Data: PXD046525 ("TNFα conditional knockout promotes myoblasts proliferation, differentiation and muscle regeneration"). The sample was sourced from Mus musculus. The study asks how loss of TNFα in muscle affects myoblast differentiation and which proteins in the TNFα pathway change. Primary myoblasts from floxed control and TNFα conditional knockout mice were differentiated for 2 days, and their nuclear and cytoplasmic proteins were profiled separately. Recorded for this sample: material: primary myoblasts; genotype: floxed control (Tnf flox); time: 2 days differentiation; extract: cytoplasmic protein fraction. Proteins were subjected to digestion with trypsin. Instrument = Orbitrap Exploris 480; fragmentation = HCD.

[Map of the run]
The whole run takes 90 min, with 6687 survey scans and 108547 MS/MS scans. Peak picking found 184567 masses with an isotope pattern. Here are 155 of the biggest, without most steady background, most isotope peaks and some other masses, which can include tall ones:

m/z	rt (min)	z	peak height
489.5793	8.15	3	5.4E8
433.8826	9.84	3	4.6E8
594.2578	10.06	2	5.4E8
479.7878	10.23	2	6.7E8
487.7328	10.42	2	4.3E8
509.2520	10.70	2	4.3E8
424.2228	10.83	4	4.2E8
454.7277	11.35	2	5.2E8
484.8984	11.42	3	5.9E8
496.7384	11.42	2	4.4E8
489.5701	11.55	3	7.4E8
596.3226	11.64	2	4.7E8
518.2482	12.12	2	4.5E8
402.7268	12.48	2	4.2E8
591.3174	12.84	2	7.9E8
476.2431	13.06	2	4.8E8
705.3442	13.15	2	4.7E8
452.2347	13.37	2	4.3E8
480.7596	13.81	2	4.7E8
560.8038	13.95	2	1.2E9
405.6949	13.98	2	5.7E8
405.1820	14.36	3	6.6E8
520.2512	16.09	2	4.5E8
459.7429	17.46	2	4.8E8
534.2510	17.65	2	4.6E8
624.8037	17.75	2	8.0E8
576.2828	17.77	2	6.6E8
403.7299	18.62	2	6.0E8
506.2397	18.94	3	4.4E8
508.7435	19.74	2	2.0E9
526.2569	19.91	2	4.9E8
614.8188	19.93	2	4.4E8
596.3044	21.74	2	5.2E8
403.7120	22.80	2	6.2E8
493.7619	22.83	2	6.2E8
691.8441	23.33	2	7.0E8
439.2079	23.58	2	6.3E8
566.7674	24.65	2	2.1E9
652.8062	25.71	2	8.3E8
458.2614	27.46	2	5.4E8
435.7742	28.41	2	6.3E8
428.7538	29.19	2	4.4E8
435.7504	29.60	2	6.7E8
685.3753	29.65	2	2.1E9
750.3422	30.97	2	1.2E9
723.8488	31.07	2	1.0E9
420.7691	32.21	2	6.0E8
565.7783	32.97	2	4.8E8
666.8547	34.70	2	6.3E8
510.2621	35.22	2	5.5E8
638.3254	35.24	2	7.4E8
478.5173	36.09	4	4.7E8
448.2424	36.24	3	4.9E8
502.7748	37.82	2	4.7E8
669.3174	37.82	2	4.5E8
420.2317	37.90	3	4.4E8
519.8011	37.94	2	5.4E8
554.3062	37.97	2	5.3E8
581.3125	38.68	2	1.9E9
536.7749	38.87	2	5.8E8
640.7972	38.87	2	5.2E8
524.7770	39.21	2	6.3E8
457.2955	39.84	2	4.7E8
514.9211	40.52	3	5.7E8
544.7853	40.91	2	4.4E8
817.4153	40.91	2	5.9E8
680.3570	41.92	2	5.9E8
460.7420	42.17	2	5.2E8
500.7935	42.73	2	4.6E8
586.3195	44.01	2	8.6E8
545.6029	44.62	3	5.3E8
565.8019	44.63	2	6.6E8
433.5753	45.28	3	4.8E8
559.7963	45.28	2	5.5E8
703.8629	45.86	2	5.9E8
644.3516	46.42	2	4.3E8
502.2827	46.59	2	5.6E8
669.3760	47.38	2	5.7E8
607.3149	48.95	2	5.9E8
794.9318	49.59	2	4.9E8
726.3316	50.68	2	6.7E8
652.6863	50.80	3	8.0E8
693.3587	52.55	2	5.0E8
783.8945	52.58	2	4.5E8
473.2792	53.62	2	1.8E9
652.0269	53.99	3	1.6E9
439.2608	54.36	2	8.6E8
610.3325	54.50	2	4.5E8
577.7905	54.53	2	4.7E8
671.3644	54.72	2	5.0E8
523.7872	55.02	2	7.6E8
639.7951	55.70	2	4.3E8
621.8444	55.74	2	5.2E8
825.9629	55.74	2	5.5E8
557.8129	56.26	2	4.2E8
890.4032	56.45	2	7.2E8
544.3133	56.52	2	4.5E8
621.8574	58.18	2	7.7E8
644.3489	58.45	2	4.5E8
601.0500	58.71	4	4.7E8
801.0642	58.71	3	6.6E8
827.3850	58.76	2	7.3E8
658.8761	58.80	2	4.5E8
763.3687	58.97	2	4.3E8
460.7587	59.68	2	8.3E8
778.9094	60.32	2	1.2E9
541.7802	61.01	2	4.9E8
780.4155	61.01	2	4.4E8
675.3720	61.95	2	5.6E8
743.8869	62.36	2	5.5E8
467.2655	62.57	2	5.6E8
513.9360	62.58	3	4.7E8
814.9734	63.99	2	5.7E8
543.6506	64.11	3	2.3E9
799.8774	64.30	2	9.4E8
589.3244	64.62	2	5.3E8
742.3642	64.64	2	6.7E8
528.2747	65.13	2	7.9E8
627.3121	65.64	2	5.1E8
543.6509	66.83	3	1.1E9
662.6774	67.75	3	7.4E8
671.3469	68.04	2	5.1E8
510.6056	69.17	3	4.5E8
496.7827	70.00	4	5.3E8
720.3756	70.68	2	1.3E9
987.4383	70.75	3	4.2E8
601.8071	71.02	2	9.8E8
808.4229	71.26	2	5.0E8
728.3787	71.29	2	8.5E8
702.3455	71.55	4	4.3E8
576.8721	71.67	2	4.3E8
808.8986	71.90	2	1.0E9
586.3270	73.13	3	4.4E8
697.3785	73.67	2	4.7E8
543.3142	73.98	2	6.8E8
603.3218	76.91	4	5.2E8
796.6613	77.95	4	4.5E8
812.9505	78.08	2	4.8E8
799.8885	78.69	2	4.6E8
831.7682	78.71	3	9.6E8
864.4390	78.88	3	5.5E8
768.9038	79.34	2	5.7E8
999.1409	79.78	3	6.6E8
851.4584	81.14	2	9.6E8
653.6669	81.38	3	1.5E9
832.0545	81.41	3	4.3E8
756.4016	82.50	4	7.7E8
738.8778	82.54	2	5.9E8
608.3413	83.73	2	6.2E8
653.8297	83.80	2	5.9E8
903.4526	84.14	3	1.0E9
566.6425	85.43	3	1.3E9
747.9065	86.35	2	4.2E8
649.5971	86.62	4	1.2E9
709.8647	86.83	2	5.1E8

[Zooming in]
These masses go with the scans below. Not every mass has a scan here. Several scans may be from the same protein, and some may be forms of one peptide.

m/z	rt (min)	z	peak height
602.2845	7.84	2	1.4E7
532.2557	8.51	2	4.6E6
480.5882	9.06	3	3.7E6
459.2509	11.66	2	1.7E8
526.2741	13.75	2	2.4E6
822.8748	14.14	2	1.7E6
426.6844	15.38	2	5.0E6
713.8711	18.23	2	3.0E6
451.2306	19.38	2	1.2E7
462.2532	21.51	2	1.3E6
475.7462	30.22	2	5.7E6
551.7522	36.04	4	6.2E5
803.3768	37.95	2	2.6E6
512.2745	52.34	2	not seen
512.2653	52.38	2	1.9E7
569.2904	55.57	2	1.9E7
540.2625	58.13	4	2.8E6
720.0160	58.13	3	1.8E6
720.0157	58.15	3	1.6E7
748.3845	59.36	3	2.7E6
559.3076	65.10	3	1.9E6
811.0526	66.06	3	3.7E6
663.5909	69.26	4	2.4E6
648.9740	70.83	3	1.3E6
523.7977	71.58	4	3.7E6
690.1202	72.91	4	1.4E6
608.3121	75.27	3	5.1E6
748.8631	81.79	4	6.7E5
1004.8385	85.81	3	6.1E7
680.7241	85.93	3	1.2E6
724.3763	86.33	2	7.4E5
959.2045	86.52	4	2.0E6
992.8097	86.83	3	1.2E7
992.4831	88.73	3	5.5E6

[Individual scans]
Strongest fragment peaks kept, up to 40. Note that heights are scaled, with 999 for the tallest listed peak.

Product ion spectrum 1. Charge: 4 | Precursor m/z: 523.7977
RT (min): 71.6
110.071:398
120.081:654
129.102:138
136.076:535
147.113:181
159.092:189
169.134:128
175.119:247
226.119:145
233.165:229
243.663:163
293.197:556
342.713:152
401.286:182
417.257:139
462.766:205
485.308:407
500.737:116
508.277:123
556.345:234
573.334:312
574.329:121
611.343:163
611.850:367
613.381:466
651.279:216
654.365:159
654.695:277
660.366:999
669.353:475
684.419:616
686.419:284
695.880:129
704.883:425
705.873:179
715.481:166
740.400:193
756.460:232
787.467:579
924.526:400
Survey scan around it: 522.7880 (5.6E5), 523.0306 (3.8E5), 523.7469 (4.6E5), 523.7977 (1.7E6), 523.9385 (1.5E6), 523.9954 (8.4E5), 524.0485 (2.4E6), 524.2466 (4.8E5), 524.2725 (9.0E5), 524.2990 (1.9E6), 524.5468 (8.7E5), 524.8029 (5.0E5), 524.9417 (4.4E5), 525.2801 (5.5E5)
Assignments: [(175.119, "y1"), (401.286, "y3"), (573.334, "y5"), (686.419, "y6"), (787.467, "y7"), (924.526, "y8"), (462.766, "y8++"), (611.850, "y11++"), (704.883, "y13++"), (740.400, "y14++"), (611.343, "y17+++"), (660.366, "y18+++"), (417.257, "b3"), (613.381, "b5"), (684.419, "b6"), (342.713, "b6++"), (574.329, "y10-H2O++"), (695.880, "y13-H2O++"), (233.165, "a2"), (110.071, "imm(H)"), (120.081, "imm(F)")]
What it could be:
1. LFRPVAADGQLHTLGDLLR, firm
From: Autophagy protein 5 (Atg5, Q99J83)
Likely also present: FELTC(cam)YSLAPQIK [z=3] - y1 147.113, y4 485.308, y5 556.345, b5 651.279, y7 756.460

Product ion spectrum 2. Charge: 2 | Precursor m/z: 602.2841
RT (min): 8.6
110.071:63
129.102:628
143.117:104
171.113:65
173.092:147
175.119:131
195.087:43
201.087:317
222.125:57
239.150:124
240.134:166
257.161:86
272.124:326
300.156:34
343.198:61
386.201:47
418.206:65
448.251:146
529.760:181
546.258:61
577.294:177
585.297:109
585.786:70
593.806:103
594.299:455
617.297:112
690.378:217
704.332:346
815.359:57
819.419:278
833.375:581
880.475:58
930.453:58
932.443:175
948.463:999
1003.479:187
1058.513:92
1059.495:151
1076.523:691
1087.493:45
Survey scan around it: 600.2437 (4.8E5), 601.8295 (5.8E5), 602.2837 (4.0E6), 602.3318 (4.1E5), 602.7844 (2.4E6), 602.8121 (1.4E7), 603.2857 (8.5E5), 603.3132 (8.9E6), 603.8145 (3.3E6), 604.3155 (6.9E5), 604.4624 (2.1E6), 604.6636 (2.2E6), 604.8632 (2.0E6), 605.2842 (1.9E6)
Assignments: [(175.119, "y1"), (418.206, "y4"), (546.258, "y5"), (617.297, "y6"), (704.332, "y7"), (833.375, "y8"), (932.443, "y9"), (1003.479, "y10"), (201.087, "b2"), (272.124, "b3"), (815.359, "y8-H2O"), (173.092, "a2"), (300.156, "internal EAV")]
What it could be:
1. AEAVESAQAGDR, firm
From: DNA replication licensing factor MCM6 (Mcm6, P97311)
Likely also present: KQEELETATR [z=2] - b2 257.161, b3 386.201, y4 448.251, y5 577.294, y6 690.378, y7 819.419, y8 948.463, y9 1076.523

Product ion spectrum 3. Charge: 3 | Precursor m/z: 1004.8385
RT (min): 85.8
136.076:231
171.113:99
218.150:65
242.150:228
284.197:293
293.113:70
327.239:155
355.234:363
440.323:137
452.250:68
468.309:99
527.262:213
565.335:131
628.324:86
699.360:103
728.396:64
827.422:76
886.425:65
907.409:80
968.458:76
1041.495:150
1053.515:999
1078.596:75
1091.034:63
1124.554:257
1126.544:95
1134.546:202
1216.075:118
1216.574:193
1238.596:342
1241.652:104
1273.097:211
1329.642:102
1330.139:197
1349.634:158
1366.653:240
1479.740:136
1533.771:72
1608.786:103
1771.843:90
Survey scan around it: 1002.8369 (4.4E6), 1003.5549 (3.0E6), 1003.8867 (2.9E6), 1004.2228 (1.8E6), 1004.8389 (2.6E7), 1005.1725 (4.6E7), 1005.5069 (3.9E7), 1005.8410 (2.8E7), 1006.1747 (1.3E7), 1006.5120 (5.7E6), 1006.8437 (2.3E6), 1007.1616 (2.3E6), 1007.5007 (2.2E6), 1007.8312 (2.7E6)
Assignments: [(218.150, "y2"), (628.324, "y5"), (699.360, "y6"), (827.422, "y7"), (1053.515, "y9"), (527.262, "y9++"), (1124.554, "y10"), (1238.596, "y11"), (1366.653, "y12"), (1479.740, "y13"), (1608.786, "y14"), (1771.843, "y15"), (886.425, "y15++"), (1041.495, "y17++"), (1091.034, "y18++"), (1134.546, "y19++"), (1216.075, "y20++"), (1273.097, "y21++"), (1329.642, "y22++"), (171.113, "b2"), (284.197, "b3"), (355.234, "b4"), (1078.596, "b10"), (1241.652, "b11"), (1533.771, "b13"), (1349.634, "y12-NH3"), (565.335, "b6-NH3"), (728.396, "b7-NH3"), (327.239, "a4"), (242.150, "internal IQ"), (293.113, "internal YE"), (136.076, "imm(Y)"), (1216.574, "y20++ isotope"), (1330.139, "y22++ isotope")]
What it could be:
1. LGLALNYSVFYYEIQNAPEQAC(cam)HLAK, firm
From: 14-3-3 protein gamma (Ywhag, P61982)

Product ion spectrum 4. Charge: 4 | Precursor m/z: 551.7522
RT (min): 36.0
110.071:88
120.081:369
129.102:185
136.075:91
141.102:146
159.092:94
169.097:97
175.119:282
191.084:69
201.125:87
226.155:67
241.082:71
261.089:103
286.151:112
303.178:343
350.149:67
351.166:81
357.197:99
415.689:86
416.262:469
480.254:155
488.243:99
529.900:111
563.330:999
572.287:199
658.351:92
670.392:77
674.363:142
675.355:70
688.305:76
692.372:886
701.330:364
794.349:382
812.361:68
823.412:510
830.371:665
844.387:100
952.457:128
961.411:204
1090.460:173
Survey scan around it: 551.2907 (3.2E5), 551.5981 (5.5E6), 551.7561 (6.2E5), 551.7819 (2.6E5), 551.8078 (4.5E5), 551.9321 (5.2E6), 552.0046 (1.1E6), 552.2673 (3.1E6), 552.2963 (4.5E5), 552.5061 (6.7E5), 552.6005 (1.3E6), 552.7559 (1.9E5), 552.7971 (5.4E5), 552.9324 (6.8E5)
Assignments: no ion series assigned
What it could be: unknown

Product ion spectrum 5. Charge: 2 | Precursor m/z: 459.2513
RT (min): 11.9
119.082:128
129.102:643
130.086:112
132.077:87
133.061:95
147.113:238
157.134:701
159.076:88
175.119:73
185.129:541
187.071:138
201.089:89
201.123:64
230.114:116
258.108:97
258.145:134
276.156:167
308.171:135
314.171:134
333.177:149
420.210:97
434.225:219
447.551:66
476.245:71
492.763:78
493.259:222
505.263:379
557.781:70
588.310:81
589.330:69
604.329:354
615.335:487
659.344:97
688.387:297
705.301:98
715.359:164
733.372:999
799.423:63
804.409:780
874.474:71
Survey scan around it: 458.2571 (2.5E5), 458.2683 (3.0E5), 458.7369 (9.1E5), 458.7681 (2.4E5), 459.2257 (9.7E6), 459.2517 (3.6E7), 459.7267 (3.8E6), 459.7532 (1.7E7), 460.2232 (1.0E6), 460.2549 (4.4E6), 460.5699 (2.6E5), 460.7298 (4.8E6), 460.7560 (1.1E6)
Assignments: [(147.113, "y1"), (276.156, "y2"), (333.177, "y3"), (434.225, "y4"), (505.263, "y5"), (604.329, "y6"), (733.372, "y7"), (804.409, "y8"), (185.129, "b2"), (314.171, "b3"), (129.102, "y1-H2O"), (130.086, "y1-NH3"), (258.145, "y2-H2O"), (715.359, "y7-H2O"), (157.134, "a2"), (159.076, "internal TG"), (187.071, "internal GE"), (201.089, "internal AE"), (230.114, "internal ATG")]
What it could be:
1. LAEVATGEK, firm
From: 14-3-3 protein gamma (Ywhag, P61982)

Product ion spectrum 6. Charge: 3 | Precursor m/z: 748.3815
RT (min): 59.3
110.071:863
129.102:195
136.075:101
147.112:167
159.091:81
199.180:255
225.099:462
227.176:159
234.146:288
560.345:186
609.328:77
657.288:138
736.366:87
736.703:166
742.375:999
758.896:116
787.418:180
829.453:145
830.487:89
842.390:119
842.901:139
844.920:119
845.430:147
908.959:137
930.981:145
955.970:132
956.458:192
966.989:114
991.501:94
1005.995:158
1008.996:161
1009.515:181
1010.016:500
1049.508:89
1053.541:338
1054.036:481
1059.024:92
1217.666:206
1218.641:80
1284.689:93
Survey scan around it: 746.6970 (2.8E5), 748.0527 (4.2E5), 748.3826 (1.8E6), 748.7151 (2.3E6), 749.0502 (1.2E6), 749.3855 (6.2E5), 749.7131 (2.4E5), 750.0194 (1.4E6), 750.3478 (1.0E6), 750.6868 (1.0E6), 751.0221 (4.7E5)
Assignments: [(147.112, "y1"), (234.146, "y2"), (560.345, "y6"), (829.453, "y9"), (1284.689, "y12"), (930.981, "y17++"), (1010.016, "y19++"), (1053.541, "y20++"), (225.099, "b2"), (842.390, "b15++"), (955.970, "b18++"), (129.102, "y1-H2O"), (742.375, "parent-H2O+++"), (110.071, "imm(H)"), (159.091, "imm(W)"), (1054.036, "y20++ isotope")]
What it could be:
1. HSSASFENVWLRPGDLGGVSK, good
From: Insulin receptor substrate 1 (Irs1, P35569)

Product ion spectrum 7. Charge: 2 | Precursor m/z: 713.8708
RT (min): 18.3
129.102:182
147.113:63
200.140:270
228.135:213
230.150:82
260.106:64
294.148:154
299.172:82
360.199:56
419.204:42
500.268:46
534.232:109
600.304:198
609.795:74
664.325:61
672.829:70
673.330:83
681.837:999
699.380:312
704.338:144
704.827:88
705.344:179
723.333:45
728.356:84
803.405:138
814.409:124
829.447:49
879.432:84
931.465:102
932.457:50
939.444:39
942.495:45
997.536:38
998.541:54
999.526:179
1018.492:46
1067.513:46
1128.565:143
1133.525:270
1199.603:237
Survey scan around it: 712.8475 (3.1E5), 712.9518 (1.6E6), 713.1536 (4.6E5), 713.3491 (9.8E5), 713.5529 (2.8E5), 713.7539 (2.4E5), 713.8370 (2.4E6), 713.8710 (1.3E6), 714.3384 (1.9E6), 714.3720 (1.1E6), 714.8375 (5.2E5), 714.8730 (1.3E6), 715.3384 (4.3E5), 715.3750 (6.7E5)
Assignments: [(360.199, "y3"), (699.380, "y6"), (814.409, "y7"), (942.495, "y8"), (999.526, "y9"), (500.268, "y9++"), (1128.565, "y10"), (1199.603, "y11"), (600.304, "y11++"), (228.135, "b2"), (299.172, "b3"), (728.356, "b7"), (200.140, "a2")]
What it could be:
1. NIAEGKDPLEGQR, firm
From: AH receptor-interacting protein (Aip, O08915)
Likely also present: RFDDAVVQSDM(ox)K [z=2] - y1 147.113, y2 294.148, b3 419.204, b4 534.232, b6 704.338, y6 723.333, b7 803.405, b8 931.465, b9 1018.492, b10 1133.525

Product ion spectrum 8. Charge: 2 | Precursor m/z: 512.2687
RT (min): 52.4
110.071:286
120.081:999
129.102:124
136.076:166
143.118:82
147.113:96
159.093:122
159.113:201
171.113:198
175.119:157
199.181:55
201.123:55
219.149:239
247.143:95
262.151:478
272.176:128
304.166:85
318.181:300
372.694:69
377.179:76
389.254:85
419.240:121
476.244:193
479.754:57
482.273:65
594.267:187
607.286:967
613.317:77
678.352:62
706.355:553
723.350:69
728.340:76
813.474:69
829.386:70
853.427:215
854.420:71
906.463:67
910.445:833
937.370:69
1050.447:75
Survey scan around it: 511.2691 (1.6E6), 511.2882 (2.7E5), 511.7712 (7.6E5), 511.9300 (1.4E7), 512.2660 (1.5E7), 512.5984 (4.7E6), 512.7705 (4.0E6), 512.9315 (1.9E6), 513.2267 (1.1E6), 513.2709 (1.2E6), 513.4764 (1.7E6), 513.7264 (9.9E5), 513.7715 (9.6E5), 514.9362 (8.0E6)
Assignments: [(175.119, "y1"), (262.151, "y2"), (377.179, "y3"), (476.244, "y4"), (607.286, "y5"), (706.355, "y6"), (853.427, "y7"), (910.445, "y8"), (171.113, "b2"), (318.181, "b3"), (143.118, "a2"), (219.149, "internal FV-CO"), (247.143, "internal FV"), (304.166, "internal GFV"), (120.081, "imm(F)")]
What it could be:
1. IGFVMVDSR, firm
From: Calsequestrin-2 (Casq2, O09161)

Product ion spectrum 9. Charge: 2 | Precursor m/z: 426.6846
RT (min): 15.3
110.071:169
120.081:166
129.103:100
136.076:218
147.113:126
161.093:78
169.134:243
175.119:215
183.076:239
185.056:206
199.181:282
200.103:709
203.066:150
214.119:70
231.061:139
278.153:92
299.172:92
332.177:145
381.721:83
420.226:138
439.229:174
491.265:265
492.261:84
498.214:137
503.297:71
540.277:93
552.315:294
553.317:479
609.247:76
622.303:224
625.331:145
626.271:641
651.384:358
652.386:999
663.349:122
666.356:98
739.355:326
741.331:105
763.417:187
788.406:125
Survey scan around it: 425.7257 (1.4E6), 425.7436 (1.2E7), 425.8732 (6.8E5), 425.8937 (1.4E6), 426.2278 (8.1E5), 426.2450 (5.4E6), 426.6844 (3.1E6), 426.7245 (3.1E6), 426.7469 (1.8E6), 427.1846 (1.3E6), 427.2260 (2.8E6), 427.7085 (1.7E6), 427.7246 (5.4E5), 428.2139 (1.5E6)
Assignments: [(147.113, "y1"), (278.153, "y2"), (420.226, "y4"), (491.265, "y5"), (622.303, "y6"), (231.061, "b2"), (129.103, "y1-H2O"), (203.066, "a2")]
What it could be:
1. DDMAAAMK, good
From: 14-3-3 protein gamma (Ywhag, P61982) (or a close relative)

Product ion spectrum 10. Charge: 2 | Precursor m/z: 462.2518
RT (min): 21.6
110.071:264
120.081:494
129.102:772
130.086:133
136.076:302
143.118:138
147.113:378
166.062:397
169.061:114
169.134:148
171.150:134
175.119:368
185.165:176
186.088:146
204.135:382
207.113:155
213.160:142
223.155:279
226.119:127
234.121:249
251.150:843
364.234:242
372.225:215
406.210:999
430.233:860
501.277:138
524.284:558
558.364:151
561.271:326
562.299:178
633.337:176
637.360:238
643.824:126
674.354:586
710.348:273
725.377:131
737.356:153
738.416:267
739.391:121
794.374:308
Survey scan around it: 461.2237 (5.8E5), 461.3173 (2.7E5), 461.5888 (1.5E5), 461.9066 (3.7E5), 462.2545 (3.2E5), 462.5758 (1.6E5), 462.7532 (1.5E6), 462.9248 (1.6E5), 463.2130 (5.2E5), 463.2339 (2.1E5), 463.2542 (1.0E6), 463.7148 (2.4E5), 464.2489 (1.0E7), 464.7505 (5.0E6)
Assignments: [(175.119, "y1"), (524.284, "y4"), (738.416, "y6"), (186.088, "b2"), (169.061, "b2-NH3"), (136.076, "imm(Y)")]
What it could be:
1. ANTLSVYR, fair
From: GPI-anchor transamidase (Pigk, Q9CXY9), if the peptide is right

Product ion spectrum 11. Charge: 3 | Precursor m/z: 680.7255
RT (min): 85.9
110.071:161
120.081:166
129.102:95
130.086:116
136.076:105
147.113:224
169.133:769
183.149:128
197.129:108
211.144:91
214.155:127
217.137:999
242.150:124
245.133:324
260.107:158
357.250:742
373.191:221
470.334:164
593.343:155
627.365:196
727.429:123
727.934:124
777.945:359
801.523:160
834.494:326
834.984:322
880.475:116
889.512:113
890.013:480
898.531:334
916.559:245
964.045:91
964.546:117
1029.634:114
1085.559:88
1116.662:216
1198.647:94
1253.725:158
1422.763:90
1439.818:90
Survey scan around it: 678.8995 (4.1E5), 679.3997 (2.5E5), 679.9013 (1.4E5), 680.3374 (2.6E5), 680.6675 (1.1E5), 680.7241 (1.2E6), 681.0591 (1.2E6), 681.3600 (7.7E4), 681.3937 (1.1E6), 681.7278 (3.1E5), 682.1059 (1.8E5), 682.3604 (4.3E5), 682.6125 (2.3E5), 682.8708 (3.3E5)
Assignments: [(147.113, "y1"), (357.250, "y3"), (470.334, "y4"), (801.523, "y7"), (916.559, "y8"), (1029.634, "y9"), (1116.662, "y10"), (1253.725, "y11"), (627.365, "y11++"), (727.429, "y13++"), (777.945, "y14++"), (834.494, "y15++"), (898.531, "y16++"), (964.045, "y17++"), (245.133, "b2"), (373.191, "b3"), (129.102, "y1-H2O"), (130.086, "y1-NH3"), (889.512, "y16-H2O++"), (890.013, "y16-NH3++"), (217.137, "a2"), (183.149, "internal LP-CO"), (211.144, "internal LP"), (214.155, "internal QI-CO"), (242.150, "internal QI"), (260.107, "internal MQ"), (110.071, "imm(H)"), (120.081, "imm(F)"), (727.934, "y13++ isotope"), (964.546, "y17++ isotope")]
What it could be:
1. LMQITSLHSLN(deam)AFLLPIK, firm
From: GMP synthase [glutamine-hydrolyzing] (Gmps, Q3THK7)

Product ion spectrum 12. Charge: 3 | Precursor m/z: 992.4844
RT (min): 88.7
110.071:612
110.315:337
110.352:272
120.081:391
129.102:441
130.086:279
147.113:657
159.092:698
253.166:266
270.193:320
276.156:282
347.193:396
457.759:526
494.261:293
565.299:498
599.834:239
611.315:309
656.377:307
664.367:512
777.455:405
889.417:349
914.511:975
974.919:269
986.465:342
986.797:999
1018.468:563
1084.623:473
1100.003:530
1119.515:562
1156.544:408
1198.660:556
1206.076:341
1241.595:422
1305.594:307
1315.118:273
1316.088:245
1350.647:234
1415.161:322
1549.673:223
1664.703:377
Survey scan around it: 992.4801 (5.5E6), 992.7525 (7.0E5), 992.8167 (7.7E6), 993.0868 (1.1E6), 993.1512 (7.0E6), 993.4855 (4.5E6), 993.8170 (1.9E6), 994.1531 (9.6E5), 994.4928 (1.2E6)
Assignments: [(147.113, "y1"), (276.156, "y2"), (347.193, "y3"), (494.261, "y4"), (565.299, "y5"), (664.367, "y6"), (777.455, "y7"), (914.511, "y8"), (457.759, "y8++"), (1084.623, "y10"), (1198.660, "y11"), (599.834, "y11++"), (656.377, "y12++"), (270.193, "b2"), (611.315, "b5"), (889.417, "b7"), (1018.468, "b8"), (1119.515, "b9"), (1305.594, "b10"), (1549.673, "b12"), (1664.703, "b13"), (974.919, "b16++"), (1100.003, "b18++"), (1156.544, "b19++"), (1206.076, "b20++"), (1241.595, "b21++"), (1315.118, "b22++"), (1350.647, "b23++"), (1415.161, "b24++"), (129.102, "y1-H2O"), (130.086, "y1-NH3"), (253.166, "b2-NH3"), (986.465, "parent-H2O+++"), (986.797, "parent-NH3+++"), (110.071, "imm(H)"), (120.081, "imm(F)"), (159.092, "imm(W)")]
What it could be:
1. LRPEDMFETWEDDLNGIHIVAFAEK, firm
From: Calsequestrin-2 (Casq2, O09161)

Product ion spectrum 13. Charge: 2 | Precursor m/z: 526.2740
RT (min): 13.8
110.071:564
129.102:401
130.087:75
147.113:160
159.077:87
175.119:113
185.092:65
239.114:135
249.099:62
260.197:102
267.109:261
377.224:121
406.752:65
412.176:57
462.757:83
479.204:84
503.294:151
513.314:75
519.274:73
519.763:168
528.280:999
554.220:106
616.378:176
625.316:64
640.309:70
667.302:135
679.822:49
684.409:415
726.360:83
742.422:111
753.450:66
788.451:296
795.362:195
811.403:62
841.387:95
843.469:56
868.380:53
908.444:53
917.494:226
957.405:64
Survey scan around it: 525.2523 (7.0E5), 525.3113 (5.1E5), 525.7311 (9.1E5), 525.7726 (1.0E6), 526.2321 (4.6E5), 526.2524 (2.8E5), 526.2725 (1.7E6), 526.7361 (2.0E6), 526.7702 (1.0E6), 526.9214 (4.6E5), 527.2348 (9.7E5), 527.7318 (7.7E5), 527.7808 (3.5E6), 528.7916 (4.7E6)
Assignments: no ion series assigned
What it could be: not identified

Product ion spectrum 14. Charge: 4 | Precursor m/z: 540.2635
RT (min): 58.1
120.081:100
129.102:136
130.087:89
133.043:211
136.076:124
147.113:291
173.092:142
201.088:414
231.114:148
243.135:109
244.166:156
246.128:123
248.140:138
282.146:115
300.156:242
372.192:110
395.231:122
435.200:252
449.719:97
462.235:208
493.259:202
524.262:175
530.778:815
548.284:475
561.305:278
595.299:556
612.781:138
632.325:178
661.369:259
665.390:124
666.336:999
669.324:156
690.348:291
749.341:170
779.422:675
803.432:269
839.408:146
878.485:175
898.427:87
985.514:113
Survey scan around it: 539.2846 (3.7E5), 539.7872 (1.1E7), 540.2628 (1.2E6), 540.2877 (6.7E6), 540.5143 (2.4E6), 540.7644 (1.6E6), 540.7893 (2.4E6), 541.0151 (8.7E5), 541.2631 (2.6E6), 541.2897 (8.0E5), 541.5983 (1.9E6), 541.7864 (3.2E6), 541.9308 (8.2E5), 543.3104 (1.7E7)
Assignments: [(147.113, "y1"), (632.325, "y6"), (898.427, "y8"), (449.719, "y8++"), (612.781, "y10++"), (669.324, "y11++"), (749.341, "y12++"), (435.200, "b3"), (548.284, "b4"), (661.369, "b5"), (129.102, "y1-H2O"), (130.087, "y1-NH3"), (133.043, "imm(C(cam))"), (136.076, "imm(Y)")]
What it could be:
1. RYDLLC(cam)LYYHEPVSSDK, firm
From: Calsequestrin-2 (Casq2, O09161)
Likely also present: EAVLAAYWR [z=2] - b2 201.088, b3 300.156, y3 524.262, y4 595.299, y5 666.336, y6 779.422, y7 878.485

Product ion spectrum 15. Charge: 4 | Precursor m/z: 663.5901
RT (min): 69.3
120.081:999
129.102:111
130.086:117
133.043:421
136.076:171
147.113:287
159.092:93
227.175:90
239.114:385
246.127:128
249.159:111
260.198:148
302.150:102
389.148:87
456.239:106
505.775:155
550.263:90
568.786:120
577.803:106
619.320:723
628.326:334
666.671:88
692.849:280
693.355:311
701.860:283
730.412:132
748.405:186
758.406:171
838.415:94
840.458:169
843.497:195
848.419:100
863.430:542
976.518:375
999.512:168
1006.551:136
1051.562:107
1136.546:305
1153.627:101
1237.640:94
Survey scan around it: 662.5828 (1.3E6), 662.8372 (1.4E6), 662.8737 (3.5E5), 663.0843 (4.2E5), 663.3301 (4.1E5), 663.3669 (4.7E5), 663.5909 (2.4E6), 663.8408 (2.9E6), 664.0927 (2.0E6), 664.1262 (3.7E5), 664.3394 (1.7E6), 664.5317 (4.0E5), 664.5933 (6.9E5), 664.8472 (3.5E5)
Assignments: [(147.113, "y1"), (260.198, "y2"), (748.405, "y6"), (863.430, "y7"), (976.518, "y8"), (1136.546, "y9"), (239.114, "b2"), (456.239, "b8++"), (505.775, "b9++"), (577.803, "b11++"), (628.326, "b12++"), (701.860, "b13++"), (758.406, "b14++"), (838.415, "b15++"), (129.102, "y1-H2O"), (130.086, "y1-NH3"), (1237.640, "b12-H2O"), (619.320, "b12-H2O++"), (692.849, "b13-H2O++"), (389.148, "internal C(cam)LD"), (120.081, "imm(F)"), (133.043, "imm(C(cam))"), (693.355, "b13-H2O++ isotope")]
What it could be:
1. THPVHPELVSGTFLC(cam)LDC(cam)QTVIK, firm
From: DNA replication licensing factor MCM6 (Mcm6, P97311)

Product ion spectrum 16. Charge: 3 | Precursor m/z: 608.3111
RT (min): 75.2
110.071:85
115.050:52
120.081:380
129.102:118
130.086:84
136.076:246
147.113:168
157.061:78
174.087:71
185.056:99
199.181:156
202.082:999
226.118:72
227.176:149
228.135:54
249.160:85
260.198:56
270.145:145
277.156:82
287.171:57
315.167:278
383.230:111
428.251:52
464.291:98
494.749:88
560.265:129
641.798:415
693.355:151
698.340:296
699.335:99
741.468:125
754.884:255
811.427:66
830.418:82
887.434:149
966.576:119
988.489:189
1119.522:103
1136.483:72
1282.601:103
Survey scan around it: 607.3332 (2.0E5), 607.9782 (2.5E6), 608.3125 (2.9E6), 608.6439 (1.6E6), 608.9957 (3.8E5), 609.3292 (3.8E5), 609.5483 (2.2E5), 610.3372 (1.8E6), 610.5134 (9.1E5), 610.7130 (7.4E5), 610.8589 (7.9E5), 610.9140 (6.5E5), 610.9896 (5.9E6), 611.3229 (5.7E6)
Assignments: [(147.113, "y1"), (260.198, "y2"), (464.291, "y4"), (693.355, "y7"), (830.418, "y8"), (887.434, "y9"), (988.489, "y10"), (494.749, "y10++"), (1119.522, "y11"), (560.265, "y11++"), (1282.601, "y12"), (641.798, "y12++"), (698.340, "y13++"), (754.884, "y14++"), (811.427, "y15++"), (202.082, "b2"), (315.167, "b3"), (428.251, "b4"), (129.102, "y1-H2O"), (130.086, "y1-NH3"), (185.056, "b2-NH3"), (174.087, "a2"), (287.171, "a3"), (115.050, "internal GG"), (199.181, "internal IL-CO"), (227.176, "internal IL"), (228.135, "internal NI"), (249.160, "internal IY-CO"), (277.156, "internal IY"), (110.071, "imm(H)"), (120.081, "imm(F)"), (136.076, "imm(Y)")]
What it could be:
1. SNILIYMTGHGGN(deam)GFLK, good
From: GPI-anchor transamidase (Pigk, Q9CXY9)

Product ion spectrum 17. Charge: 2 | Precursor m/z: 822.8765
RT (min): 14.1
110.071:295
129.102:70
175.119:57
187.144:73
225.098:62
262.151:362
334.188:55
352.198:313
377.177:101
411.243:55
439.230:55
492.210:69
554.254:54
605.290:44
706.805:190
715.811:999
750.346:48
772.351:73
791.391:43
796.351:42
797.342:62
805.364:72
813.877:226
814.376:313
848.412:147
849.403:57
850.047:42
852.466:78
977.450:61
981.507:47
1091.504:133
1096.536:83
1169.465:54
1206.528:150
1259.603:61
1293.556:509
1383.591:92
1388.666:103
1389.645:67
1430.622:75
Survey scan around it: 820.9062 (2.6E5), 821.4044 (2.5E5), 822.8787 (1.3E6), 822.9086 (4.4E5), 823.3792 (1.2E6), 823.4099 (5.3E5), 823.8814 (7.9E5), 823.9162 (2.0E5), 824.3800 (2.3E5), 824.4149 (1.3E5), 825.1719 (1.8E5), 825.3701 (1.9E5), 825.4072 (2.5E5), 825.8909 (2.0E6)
Assignments: [(175.119, "y1"), (262.151, "y2"), (377.177, "y3"), (492.210, "y4"), (605.290, "y5"), (791.391, "y7"), (848.412, "y8"), (977.450, "y9"), (1091.504, "y10"), (1206.528, "y11"), (1293.556, "y12"), (1430.622, "y13"), (715.811, "y13++"), (772.351, "y14++"), (352.198, "b3"), (439.230, "b4"), (554.254, "b5"), (797.342, "b7"), (1383.591, "b13"), (706.805, "y13-H2O++"), (334.188, "b3-H2O"), (187.144, "a2"), (813.877, "parent-H2O++"), (225.098, "internal HS"), (110.071, "imm(H)"), (814.376, "parent-H2O++ isotope")]
What it could be:
1. TLHSDNEGSVIDDSR, firm
From: AH receptor-interacting protein (Aip, O08915)

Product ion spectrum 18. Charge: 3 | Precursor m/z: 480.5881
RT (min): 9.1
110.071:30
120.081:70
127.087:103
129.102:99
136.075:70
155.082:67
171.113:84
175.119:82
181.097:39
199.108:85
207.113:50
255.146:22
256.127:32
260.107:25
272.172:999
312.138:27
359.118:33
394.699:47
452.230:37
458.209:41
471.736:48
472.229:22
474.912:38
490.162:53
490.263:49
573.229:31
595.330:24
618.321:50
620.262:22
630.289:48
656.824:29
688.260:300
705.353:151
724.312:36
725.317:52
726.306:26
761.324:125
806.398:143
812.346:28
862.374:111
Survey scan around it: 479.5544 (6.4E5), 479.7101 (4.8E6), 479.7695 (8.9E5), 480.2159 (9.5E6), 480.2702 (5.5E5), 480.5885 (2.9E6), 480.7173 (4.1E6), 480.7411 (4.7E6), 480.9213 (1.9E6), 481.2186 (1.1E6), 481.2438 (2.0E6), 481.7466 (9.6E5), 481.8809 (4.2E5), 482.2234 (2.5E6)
Assignments: [(595.330, "b5"), (129.102, "y1-H2O"), (474.912, "parent-NH3+++"), (110.071, "imm(H)"), (136.075, "imm(Y)")]
What it could be:
1. NRPINVNHYANK, tentative
From: Ninjurin-1 (Ninj1, O70131), if the peptide is right
Likely also present: GPTSQDSIR [z=2] - b2 155.082, y1 175.119, b3 256.127, y4 490.263, y5 618.321, y6 705.353, y7 806.398

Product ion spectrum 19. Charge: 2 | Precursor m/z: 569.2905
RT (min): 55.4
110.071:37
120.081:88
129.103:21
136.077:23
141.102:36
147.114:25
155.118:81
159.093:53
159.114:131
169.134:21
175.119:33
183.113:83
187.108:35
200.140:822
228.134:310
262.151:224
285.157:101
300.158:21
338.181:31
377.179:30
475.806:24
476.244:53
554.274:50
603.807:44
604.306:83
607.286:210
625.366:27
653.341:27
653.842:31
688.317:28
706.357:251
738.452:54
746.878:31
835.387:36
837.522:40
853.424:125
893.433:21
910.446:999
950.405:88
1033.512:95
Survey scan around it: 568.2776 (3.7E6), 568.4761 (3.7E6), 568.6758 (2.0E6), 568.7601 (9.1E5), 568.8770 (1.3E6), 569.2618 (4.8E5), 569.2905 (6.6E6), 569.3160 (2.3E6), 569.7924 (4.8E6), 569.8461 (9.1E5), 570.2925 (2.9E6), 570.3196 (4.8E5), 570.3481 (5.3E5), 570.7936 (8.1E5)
Relative to scan 8, this peptide measures about 114.04 Da heavier. The peaks in common include that scan's y1, y2, y3, y4, y5, y6, y7 and y8. Shifted by that mass: scan 8's b2 to 285.157 (b3 here).
Assignments: [(175.119, "y1"), (262.151, "y2"), (377.179, "y3"), (476.244, "y4"), (607.286, "y5"), (706.357, "y6"), (853.424, "y7"), (910.446, "y8"), (228.134, "b2"), (285.157, "b3"), (200.140, "a2"), (120.081, "imm(F)")]
What it could be:
1. NIGFVMVDSR, firm
From: Calsequestrin-2 (Casq2, O09161)

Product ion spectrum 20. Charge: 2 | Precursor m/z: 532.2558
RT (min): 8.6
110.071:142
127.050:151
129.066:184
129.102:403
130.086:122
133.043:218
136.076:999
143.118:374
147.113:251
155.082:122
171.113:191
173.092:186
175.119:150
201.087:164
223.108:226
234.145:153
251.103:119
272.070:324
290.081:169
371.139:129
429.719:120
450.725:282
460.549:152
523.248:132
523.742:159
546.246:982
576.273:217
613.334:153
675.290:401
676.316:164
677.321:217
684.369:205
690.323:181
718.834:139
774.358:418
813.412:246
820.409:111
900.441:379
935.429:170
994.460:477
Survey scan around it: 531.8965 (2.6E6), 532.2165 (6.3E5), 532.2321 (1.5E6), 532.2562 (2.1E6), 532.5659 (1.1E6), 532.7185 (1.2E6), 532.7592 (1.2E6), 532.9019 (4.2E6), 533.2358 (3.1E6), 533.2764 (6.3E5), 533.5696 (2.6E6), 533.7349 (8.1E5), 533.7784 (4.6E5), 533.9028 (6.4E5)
Assignments: [(147.113, "y1"), (234.145, "y2"), (613.334, "y5"), (684.369, "y6"), (813.412, "y7"), (900.441, "y8"), (450.725, "y8++"), (251.103, "b2"), (129.102, "y1-H2O"), (130.086, "y1-NH3"), (223.108, "a2"), (523.248, "parent-H2O++"), (523.742, "parent-NH3++"), (110.071, "imm(H)"), (136.076, "imm(Y)")]
What it could be:
1. YSEAHEISK, firm
From: 14-3-3 protein gamma (Ywhag, P61982)

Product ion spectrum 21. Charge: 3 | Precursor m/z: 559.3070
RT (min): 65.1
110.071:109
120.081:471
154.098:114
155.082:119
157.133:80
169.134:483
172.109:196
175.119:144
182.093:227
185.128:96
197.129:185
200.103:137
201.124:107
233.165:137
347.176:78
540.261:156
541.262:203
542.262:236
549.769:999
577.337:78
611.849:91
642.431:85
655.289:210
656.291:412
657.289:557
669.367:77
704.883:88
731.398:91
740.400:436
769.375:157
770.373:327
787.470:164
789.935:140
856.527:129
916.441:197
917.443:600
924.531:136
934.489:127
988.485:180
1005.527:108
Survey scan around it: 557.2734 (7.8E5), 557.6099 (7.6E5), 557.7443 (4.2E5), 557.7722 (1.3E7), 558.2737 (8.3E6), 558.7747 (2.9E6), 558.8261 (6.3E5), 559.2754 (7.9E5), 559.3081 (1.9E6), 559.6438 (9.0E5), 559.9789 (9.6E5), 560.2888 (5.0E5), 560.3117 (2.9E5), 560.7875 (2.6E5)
Relative to scan 1, this peptide measures about 416.26 Da lighter. Shared peaks include scan 1's y1, y7, y8, y11++, y13++ and y14++.
Assignments: [(175.119, "y1"), (787.470, "y7"), (924.531, "y8"), (611.849, "y11++"), (669.367, "y12++"), (704.883, "y13++"), (740.400, "y14++"), (789.935, "y15++"), (197.129, "b2"), (731.398, "y14-H2O++"), (169.134, "a2"), (110.071, "imm(H)")]
What it could be:
1. PVAADGQLHTLGDLLR, good
From: Autophagy protein 5 (Atg5, Q99J83)

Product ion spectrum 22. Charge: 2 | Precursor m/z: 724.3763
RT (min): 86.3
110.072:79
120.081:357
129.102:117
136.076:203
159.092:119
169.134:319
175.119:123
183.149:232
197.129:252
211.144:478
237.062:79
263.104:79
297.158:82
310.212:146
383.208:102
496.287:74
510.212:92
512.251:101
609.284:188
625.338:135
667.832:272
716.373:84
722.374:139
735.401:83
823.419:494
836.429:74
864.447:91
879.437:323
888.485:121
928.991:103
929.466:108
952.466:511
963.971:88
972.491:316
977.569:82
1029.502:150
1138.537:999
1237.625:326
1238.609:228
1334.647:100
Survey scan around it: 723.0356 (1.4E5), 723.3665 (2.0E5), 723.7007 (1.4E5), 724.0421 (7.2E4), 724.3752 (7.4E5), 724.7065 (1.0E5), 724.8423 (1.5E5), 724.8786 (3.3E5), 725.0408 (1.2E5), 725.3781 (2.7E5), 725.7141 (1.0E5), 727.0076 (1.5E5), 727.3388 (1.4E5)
Assignments: [(175.119, "y1"), (510.212, "y4"), (609.284, "y5"), (722.374, "y6"), (823.419, "y7"), (952.466, "y8"), (1138.537, "y9"), (1237.625, "y10"), (1334.647, "y11"), (667.832, "y11++"), (211.144, "b2"), (310.212, "b3"), (496.287, "b4"), (625.338, "b5"), (183.149, "a2"), (169.134, "internal PV-CO"), (197.129, "internal PV"), (383.208, "internal PVW"), (512.251, "internal PVWE"), (159.092, "imm(W)")]
What it could be:
1. LPVWETIVCTMR, firm
From: AH receptor-interacting protein (Aip, O08915)

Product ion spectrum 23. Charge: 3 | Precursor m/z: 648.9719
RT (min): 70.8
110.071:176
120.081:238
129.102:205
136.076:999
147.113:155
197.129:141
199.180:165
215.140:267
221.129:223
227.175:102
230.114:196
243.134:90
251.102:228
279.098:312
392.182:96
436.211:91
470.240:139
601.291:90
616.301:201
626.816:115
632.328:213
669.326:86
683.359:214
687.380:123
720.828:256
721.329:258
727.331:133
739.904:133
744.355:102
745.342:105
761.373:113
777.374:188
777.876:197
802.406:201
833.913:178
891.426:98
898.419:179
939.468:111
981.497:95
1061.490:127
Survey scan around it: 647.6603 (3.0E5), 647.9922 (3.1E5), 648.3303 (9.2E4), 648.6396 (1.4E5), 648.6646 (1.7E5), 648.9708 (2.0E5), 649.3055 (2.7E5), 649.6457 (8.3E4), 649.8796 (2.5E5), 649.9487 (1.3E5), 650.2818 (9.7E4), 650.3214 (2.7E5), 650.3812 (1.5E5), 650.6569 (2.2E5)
Against scan 14, the neutral mass is about 213.13 Da lighter. Recurring here: scan 14's y1, y6, y8 and y11++.
Assignments: [(147.113, "y1"), (436.211, "y4"), (632.328, "y6"), (761.373, "y7"), (898.419, "y8"), (1061.490, "y9"), (669.326, "y11++"), (720.828, "y12++"), (777.374, "y13++"), (833.913, "y14++"), (891.426, "y15++"), (279.098, "b2"), (392.182, "b3"), (129.102, "y1-H2O"), (251.102, "a2"), (197.129, "internal PV"), (199.180, "internal LL-CO"), (227.175, "internal LL"), (110.071, "imm(H)"), (136.076, "imm(Y)"), (721.329, "y12++ isotope"), (777.876, "y13++ isotope")]
What it could be:
1. YDLLCLYYHEPVSSDK, firm
From: Calsequestrin-2 (Casq2, O09161)

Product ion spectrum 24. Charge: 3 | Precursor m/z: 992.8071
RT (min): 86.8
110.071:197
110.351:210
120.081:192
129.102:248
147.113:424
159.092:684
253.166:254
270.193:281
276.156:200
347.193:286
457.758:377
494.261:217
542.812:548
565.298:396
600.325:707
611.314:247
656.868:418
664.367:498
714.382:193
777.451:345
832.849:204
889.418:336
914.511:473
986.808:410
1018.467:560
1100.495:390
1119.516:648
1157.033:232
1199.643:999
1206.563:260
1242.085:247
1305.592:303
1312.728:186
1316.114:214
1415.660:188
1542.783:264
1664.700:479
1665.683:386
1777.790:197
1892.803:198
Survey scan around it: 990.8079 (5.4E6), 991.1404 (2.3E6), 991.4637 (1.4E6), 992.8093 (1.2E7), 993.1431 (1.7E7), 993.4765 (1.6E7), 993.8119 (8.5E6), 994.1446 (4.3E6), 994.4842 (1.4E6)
Against scan 12, the neutral mass is about 0.97 Da heavier. Recurring here: that scan's y2, y3, y4, y5, y6, y7, y8 and y8++. Shifted by that mass, divided by the ion's charge: scan 12's b18++ to 1100.495, b19++ to 1157.033, b20++ to 1206.563, b21++ to 1242.085, b24++ to 1415.660.
Assignments: [(147.113, "y1"), (276.156, "y2"), (347.193, "y3"), (494.261, "y4"), (565.298, "y5"), (664.367, "y6"), (777.451, "y7"), (914.511, "y8"), (457.758, "y8++"), (542.812, "y10++"), (1199.643, "y11"), (600.325, "y11++"), (1312.728, "y12"), (656.868, "y12++"), (714.382, "y13++"), (1542.783, "y14"), (270.193, "b2"), (611.314, "b5"), (889.418, "b7"), (1018.467, "b8"), (1119.516, "b9"), (1305.592, "b10"), (1664.700, "b13"), (832.849, "b13++"), (1777.790, "b14"), (1892.803, "b15"), (1100.495, "b18++"), (1157.033, "b19++"), (1206.563, "b20++"), (1242.085, "b21++"), (1415.660, "b24++"), (129.102, "y1-H2O"), (253.166, "b2-NH3"), (986.808, "parent-H2O+++"), (110.071, "imm(H)"), (120.081, "imm(F)"), (159.092, "imm(W)")]
What it could be:
1. LRPEDMFETWEDDLN(deam)GIHIVAFAEK, firm
From: Calsequestrin-2 (Casq2, O09161)

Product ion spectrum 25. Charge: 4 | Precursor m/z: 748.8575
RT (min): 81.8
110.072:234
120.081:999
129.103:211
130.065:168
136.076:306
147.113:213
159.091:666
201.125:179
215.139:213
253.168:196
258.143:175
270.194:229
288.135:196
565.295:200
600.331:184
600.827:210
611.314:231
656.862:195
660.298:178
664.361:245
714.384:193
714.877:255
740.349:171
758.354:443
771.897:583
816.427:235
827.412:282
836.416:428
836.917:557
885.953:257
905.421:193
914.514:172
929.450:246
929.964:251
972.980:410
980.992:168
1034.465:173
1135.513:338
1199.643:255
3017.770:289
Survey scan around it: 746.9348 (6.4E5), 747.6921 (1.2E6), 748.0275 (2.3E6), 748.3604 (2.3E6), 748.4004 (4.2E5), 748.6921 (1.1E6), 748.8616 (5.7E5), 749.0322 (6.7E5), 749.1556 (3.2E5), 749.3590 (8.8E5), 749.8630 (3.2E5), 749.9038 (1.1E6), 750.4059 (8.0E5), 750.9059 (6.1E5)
Against scan 24, the neutral mass is about 16.00 Da heavier. Shared peaks include that scan's y1, y5, y6, y8, y11, y11++, y12++ and y13++. Shifted by that mass: that scan's b7 to 905.421, b8 to 1034.465, b9 to 1135.513.
Assignments: [(147.113, "y1"), (565.295, "y5"), (664.361, "y6"), (914.514, "y8"), (1199.643, "y11"), (600.331, "y11++"), (656.862, "y12++"), (714.384, "y13++"), (771.897, "y14++"), (836.416, "y15++"), (929.450, "y16++"), (270.194, "b2"), (611.314, "b5"), (758.354, "b6"), (905.421, "b7"), (1034.465, "b8"), (1135.513, "b9"), (129.103, "y1-H2O"), (258.143, "y2-H2O"), (827.412, "y15-H2O++"), (253.168, "b2-NH3"), (740.349, "b6-H2O"), (288.135, "internal TW"), (110.072, "imm(H)"), (120.081, "imm(F)"), (159.091, "imm(W)"), (836.917, "y15++ isotope")]
What it could be:
1. LRPEDM(ox)FETWEDDLN(deam)GIHIVAFAEK, good
From: Calsequestrin-2 (Casq2, O09161)

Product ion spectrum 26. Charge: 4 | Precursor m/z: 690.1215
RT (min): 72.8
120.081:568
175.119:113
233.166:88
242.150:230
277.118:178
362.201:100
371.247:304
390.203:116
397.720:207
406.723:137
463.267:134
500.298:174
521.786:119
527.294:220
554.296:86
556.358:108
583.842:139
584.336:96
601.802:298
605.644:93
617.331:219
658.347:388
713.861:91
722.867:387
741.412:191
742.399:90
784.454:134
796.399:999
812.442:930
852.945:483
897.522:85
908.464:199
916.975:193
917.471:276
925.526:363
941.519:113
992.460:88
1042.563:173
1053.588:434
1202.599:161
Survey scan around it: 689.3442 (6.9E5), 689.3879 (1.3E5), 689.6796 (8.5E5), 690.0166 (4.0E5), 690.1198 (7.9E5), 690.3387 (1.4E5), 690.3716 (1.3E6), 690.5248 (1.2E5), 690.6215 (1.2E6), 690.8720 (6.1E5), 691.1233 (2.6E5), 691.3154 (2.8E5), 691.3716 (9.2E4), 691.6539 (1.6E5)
Assignments: [(175.119, "y1"), (371.247, "y3"), (556.358, "y5"), (941.519, "y8"), (1042.563, "y9"), (521.786, "y9++"), (1202.599, "y10"), (601.802, "y10++"), (658.347, "y11++"), (722.867, "y12++"), (796.399, "y13++"), (852.945, "y14++"), (916.975, "y15++"), (500.298, "b4"), (741.412, "b7"), (812.442, "b8"), (406.723, "b8++"), (925.526, "b9"), (463.267, "b9++"), (1053.588, "b10"), (527.294, "b10++"), (583.842, "b11++"), (713.861, "y12-H2O++"), (908.464, "y15-NH3++"), (362.201, "b7-H2O++"), (397.720, "b8-H2O++"), (784.454, "a8"), (242.150, "internal LQ"), (277.118, "internal FE"), (390.203, "internal IFE"), (554.296, "internal PGSALQ"), (120.081, "imm(F)"), (917.471, "y15++ isotope")]
What it could be:
1. FRPVPGSALQIFELC(cam)TQEQGKPVR, firm
From: eEF1A lysine and N-terminal methyltransferase (Mettl13, Q91YR5)

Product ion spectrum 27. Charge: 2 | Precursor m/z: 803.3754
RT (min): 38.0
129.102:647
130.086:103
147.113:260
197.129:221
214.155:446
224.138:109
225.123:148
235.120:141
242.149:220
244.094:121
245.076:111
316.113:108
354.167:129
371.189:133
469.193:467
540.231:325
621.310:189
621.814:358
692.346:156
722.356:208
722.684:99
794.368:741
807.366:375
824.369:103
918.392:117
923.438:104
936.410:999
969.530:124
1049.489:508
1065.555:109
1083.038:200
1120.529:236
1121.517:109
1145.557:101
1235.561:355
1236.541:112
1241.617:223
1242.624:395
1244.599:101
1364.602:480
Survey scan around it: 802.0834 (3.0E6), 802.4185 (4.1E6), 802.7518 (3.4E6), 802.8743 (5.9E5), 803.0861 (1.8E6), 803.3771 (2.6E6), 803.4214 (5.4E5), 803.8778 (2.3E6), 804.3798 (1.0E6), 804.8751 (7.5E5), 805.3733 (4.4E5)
Assignments: [(147.113, "y1"), (692.346, "y6"), (807.366, "y7"), (936.410, "y8"), (1049.489, "y9"), (1120.529, "y10"), (1235.561, "y11"), (1364.602, "y12"), (242.149, "b2"), (371.189, "b3"), (129.102, "y1-H2O"), (130.086, "y1-NH3"), (918.392, "y8-H2O"), (224.138, "b2-H2O"), (225.123, "b2-NH3"), (354.167, "b3-NH3"), (469.193, "b4-NH3"), (540.231, "b5-NH3"), (214.155, "a2"), (794.368, "parent-H2O++"), (245.076, "internal ED"), (316.113, "internal EDA")]
What it could be:
1. QLEDAIEDC(cam)TNAVK, firm
From: DnaJ homolog subfamily C member 7 (Dnajc7, Q9QYI3)

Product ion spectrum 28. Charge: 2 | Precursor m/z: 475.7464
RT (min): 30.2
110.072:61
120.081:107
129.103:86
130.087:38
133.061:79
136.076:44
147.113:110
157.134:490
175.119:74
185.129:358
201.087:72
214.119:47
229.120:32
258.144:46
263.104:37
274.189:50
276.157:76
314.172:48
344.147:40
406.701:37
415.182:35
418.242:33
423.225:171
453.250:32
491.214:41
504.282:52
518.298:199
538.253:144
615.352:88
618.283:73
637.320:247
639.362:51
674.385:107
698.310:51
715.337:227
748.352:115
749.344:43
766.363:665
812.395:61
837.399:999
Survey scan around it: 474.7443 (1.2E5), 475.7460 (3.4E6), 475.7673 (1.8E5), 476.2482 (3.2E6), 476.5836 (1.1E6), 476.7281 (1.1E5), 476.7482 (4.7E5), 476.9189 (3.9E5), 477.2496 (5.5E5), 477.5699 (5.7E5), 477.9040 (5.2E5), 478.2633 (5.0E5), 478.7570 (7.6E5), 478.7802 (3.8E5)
Assignments: [(147.113, "y1"), (276.157, "y2"), (423.225, "y3"), (538.253, "y4"), (637.320, "y5"), (766.363, "y6"), (837.399, "y7"), (185.129, "b2"), (314.172, "b3"), (129.103, "y1-H2O"), (130.087, "y1-NH3"), (258.144, "y2-H2O"), (748.352, "y6-H2O"), (749.344, "y6-NH3"), (157.134, "a2"), (201.087, "internal AE"), (229.120, "internal EV"), (263.104, "internal DF"), (344.147, "internal EVD"), (415.182, "internal AEVD"), (491.214, "internal EVDF"), (120.081, "imm(F)")]
What it could be:
1. IAEVDFEK, firm
From: DnaJ homolog subfamily C member 7 (Dnajc7, Q9QYI3)
Likely also present: KIEFPPPNEEAR [z=3] - y1 175.119, b4 518.298, b5 615.352, y5 618.283, y6 715.337, y7 812.395

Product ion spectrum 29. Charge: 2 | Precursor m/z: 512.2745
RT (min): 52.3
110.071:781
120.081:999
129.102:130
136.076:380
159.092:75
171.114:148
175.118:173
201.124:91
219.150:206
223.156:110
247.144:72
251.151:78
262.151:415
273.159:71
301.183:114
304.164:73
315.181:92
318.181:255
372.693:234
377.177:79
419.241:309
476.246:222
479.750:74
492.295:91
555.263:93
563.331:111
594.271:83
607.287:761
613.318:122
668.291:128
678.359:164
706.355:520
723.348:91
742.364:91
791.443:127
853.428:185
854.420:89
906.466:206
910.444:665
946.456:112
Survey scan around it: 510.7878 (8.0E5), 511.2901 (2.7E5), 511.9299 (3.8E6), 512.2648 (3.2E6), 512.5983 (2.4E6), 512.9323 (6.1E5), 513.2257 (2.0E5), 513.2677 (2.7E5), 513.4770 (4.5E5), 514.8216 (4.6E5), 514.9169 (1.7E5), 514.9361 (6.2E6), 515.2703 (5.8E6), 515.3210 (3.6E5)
The same precursor as scan 8 and at about the same time. Recurring here: that scan's y1, y2, y3, y4, y5, y6, y7 and y8.
Assignments: [(175.118, "y1"), (262.151, "y2"), (377.177, "y3"), (476.246, "y4"), (607.287, "y5"), (706.355, "y6"), (853.428, "y7"), (910.444, "y8"), (171.114, "b2"), (318.181, "b3"), (219.150, "internal FV-CO"), (247.144, "internal FV"), (304.164, "internal GFV"), (120.081, "imm(F)")]
What it could be:
1. IGFVMVDSR, good
From: Calsequestrin-2 (Casq2, O09161)

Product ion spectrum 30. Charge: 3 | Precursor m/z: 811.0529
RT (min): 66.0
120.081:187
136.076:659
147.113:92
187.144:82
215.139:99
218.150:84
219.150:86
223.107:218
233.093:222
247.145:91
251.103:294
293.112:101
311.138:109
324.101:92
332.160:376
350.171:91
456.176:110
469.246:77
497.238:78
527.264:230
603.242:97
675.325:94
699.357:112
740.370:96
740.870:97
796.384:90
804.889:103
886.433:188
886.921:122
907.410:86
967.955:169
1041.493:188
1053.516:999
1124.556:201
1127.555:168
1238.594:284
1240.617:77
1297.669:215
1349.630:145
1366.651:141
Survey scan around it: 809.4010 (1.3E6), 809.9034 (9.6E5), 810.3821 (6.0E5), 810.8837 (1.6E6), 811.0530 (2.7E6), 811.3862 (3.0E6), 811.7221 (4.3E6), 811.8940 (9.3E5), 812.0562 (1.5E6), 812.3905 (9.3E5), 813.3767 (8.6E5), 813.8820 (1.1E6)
Compared with scan 3, the neutral mass is about 581.36 Da lighter. The peaks in common include scan 3's y6, y9, y9++, y10, y11, y12, y15++ and y17++. Moved by the same mass: that scan's b10 to 497.238 (b4 here).
Assignments: [(147.113, "y1"), (218.150, "y2"), (699.357, "y6"), (1053.516, "y9"), (527.264, "y9++"), (1124.556, "y10"), (1238.594, "y11"), (1366.651, "y12"), (740.370, "y13++"), (804.889, "y14++"), (886.433, "y15++"), (967.955, "y16++"), (1041.493, "y17++"), (251.103, "b2"), (350.171, "b3"), (497.238, "b4"), (1349.630, "y12-NH3"), (675.325, "y12-NH3++"), (796.384, "y14-NH3++"), (233.093, "b2-H2O"), (332.160, "b3-H2O"), (223.107, "a2"), (469.246, "a4"), (219.150, "internal VF-CO"), (247.145, "internal VF"), (293.112, "internal YE"), (311.138, "internal FY"), (456.176, "internal YYE"), (603.242, "internal FYYE"), (120.081, "imm(F)"), (136.076, "imm(Y)"), (740.870, "y13++ isotope")]
What it could be:
1. YSVFYYEIQNAPEQAC(cam)HLAK, firm
From: 14-3-3 protein gamma (Ywhag, P61982)

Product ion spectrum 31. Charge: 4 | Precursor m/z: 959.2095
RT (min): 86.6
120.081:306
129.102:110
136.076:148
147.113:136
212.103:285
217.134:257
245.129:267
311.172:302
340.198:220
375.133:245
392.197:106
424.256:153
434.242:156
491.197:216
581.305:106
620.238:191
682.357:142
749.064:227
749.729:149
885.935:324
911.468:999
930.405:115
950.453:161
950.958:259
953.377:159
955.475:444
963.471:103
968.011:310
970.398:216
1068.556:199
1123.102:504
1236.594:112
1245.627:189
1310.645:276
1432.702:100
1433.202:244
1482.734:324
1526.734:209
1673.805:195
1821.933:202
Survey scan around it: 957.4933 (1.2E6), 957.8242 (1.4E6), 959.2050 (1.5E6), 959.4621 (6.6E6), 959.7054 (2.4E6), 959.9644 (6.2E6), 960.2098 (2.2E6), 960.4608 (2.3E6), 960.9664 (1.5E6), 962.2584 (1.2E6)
Assignments: [(147.113, "y1"), (1482.734, "y12"), (1821.933, "y15"), (911.468, "y15++"), (968.011, "y16++"), (1123.102, "y19++"), (749.064, "y19+++"), (1310.645, "y22++"), (1432.702, "y24++"), (955.475, "y24+++"), (375.133, "b3"), (970.398, "b8"), (129.102, "y1-H2O"), (953.377, "b8-NH3"), (212.103, "internal PN"), (217.134, "internal PF-CO"), (245.129, "internal PF"), (311.172, "internal PNV"), (340.198, "internal PNK"), (424.256, "internal PNVI"), (491.197, "internal PFMD"), (620.238, "internal PFMDE"), (120.081, "imm(F)"), (136.076, "imm(Y)"), (1433.202, "y24++ isotope")]
What it could be:
1. MNEVGFYEPFMDEPNVIPNKPYTEEELVEFVK, good
From: Calsequestrin-2 (Casq2, O09161)

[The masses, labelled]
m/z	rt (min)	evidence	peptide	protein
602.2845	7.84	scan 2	AEAVESAQAGDR	Mcm6
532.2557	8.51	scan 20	YSEAHEISK	Ywhag
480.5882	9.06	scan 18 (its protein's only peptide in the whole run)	NRPINVNHYANK (uncertain)	Ninj1, if the peptide is right (rests on one peptide)
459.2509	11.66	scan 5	LAEVATGEK	Ywhag
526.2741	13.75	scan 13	not assigned	-
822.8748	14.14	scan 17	TLHSDNEGSVIDDSR	Aip
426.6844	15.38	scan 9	DDMAAAMK	Ywhag (or a close relative)
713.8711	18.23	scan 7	NIAEGKDPLEGQR	Aip
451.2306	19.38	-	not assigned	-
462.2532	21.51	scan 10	ANTLSVYR (uncertain)	Pigk, if the peptide is right
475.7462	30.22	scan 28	IAEVDFEK	Dnajc7
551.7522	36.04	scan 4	not assigned	-
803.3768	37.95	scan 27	QLEDAIEDC(cam)TNAVK	Dnajc7
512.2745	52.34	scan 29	IGFVMVDSR	Casq2
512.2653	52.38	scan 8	IGFVMVDSR	Casq2
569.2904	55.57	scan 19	NIGFVMVDSR	Casq2
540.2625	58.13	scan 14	RYDLLC(cam)LYYHEPVSSDK	Casq2
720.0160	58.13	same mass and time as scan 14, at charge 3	RYDLLC(cam)LYYHEPVSSDK	Casq2
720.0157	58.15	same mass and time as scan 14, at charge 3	RYDLLC(cam)LYYHEPVSSDK	Casq2
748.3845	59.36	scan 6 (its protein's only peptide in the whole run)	HSSASFENVWLRPGDLGGVSK	Irs1 (rests on one peptide)
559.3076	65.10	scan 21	PVAADGQLHTLGDLLR	Atg5
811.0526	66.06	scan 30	YSVFYYEIQNAPEQAC(cam)HLAK	Ywhag
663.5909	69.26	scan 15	THPVHPELVSGTFLC(cam)LDC(cam)QTVIK	Mcm6
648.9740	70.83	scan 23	YDLLCLYYHEPVSSDK	Casq2
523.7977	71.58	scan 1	LFRPVAADGQLHTLGDLLR	Atg5
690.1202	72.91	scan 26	FRPVPGSALQIFELC(cam)TQEQGKPVR	Mettl13
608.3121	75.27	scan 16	SNILIYMTGHGGN(deam)GFLK	Pigk
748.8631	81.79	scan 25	LRPEDM(ox)FETWEDDLN(deam)GIHIVAFAEK	Casq2
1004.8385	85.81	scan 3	LGLALNYSVFYYEIQNAPEQAC(cam)HLAK	Ywhag
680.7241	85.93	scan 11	LMQITSLHSLN(deam)AFLLPIK	Gmps
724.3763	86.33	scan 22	LPVWETIVCTMR	Aip
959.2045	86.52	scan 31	MNEVGFYEPFMDEPNVIPNKPYTEEELVEFVK	Casq2
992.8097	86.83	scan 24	LRPEDMFETWEDDLN(deam)GIHIVAFAEK	Casq2
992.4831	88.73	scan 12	LRPEDMFETWEDDLNGIHIVAFAEK	Casq2

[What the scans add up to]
- Scans 1 and 21: 2 peptides of Autophagy protein 5 (Atg5, Q99J83). These scans cover residues 202-220 of its 275 residues.
- Scans 2 and 15: 2 peptides of DNA replication licensing factor MCM6 (Mcm6, P97311). These scans cover residues 144-166 and 230-241 of its 821 residues.
- Scans 3, 5, 9, 20 and 30: 5 peptides of 14-3-3 protein gamma (Ywhag, P61982). These scans cover residues 21-28, 134-142, 154-162 and 173-198 of its 247 residues. 1 of the peptides could also come from a close relative.
- Scans 7, 17 and 22: 3 peptides of AH receptor-interacting protein (Aip, O08915). These scans cover residues 40-54, 70-81 and 107-119 of its 330 residues.
- Scans 8, 12, 14, 19, 23, 24, 25, 29 and 31: 6 peptides of Calsequestrin-2 (Casq2, O09161). These scans cover residues 48-64, 88-97, 211-242 and 252-276 of its 415 residues.
- Scans 27 and 28: 2 peptides of DnaJ homolog subfamily C member 7 (Dnajc7, Q9QYI3). These scans cover residues 148-155 and 309-322 of its 494 residues.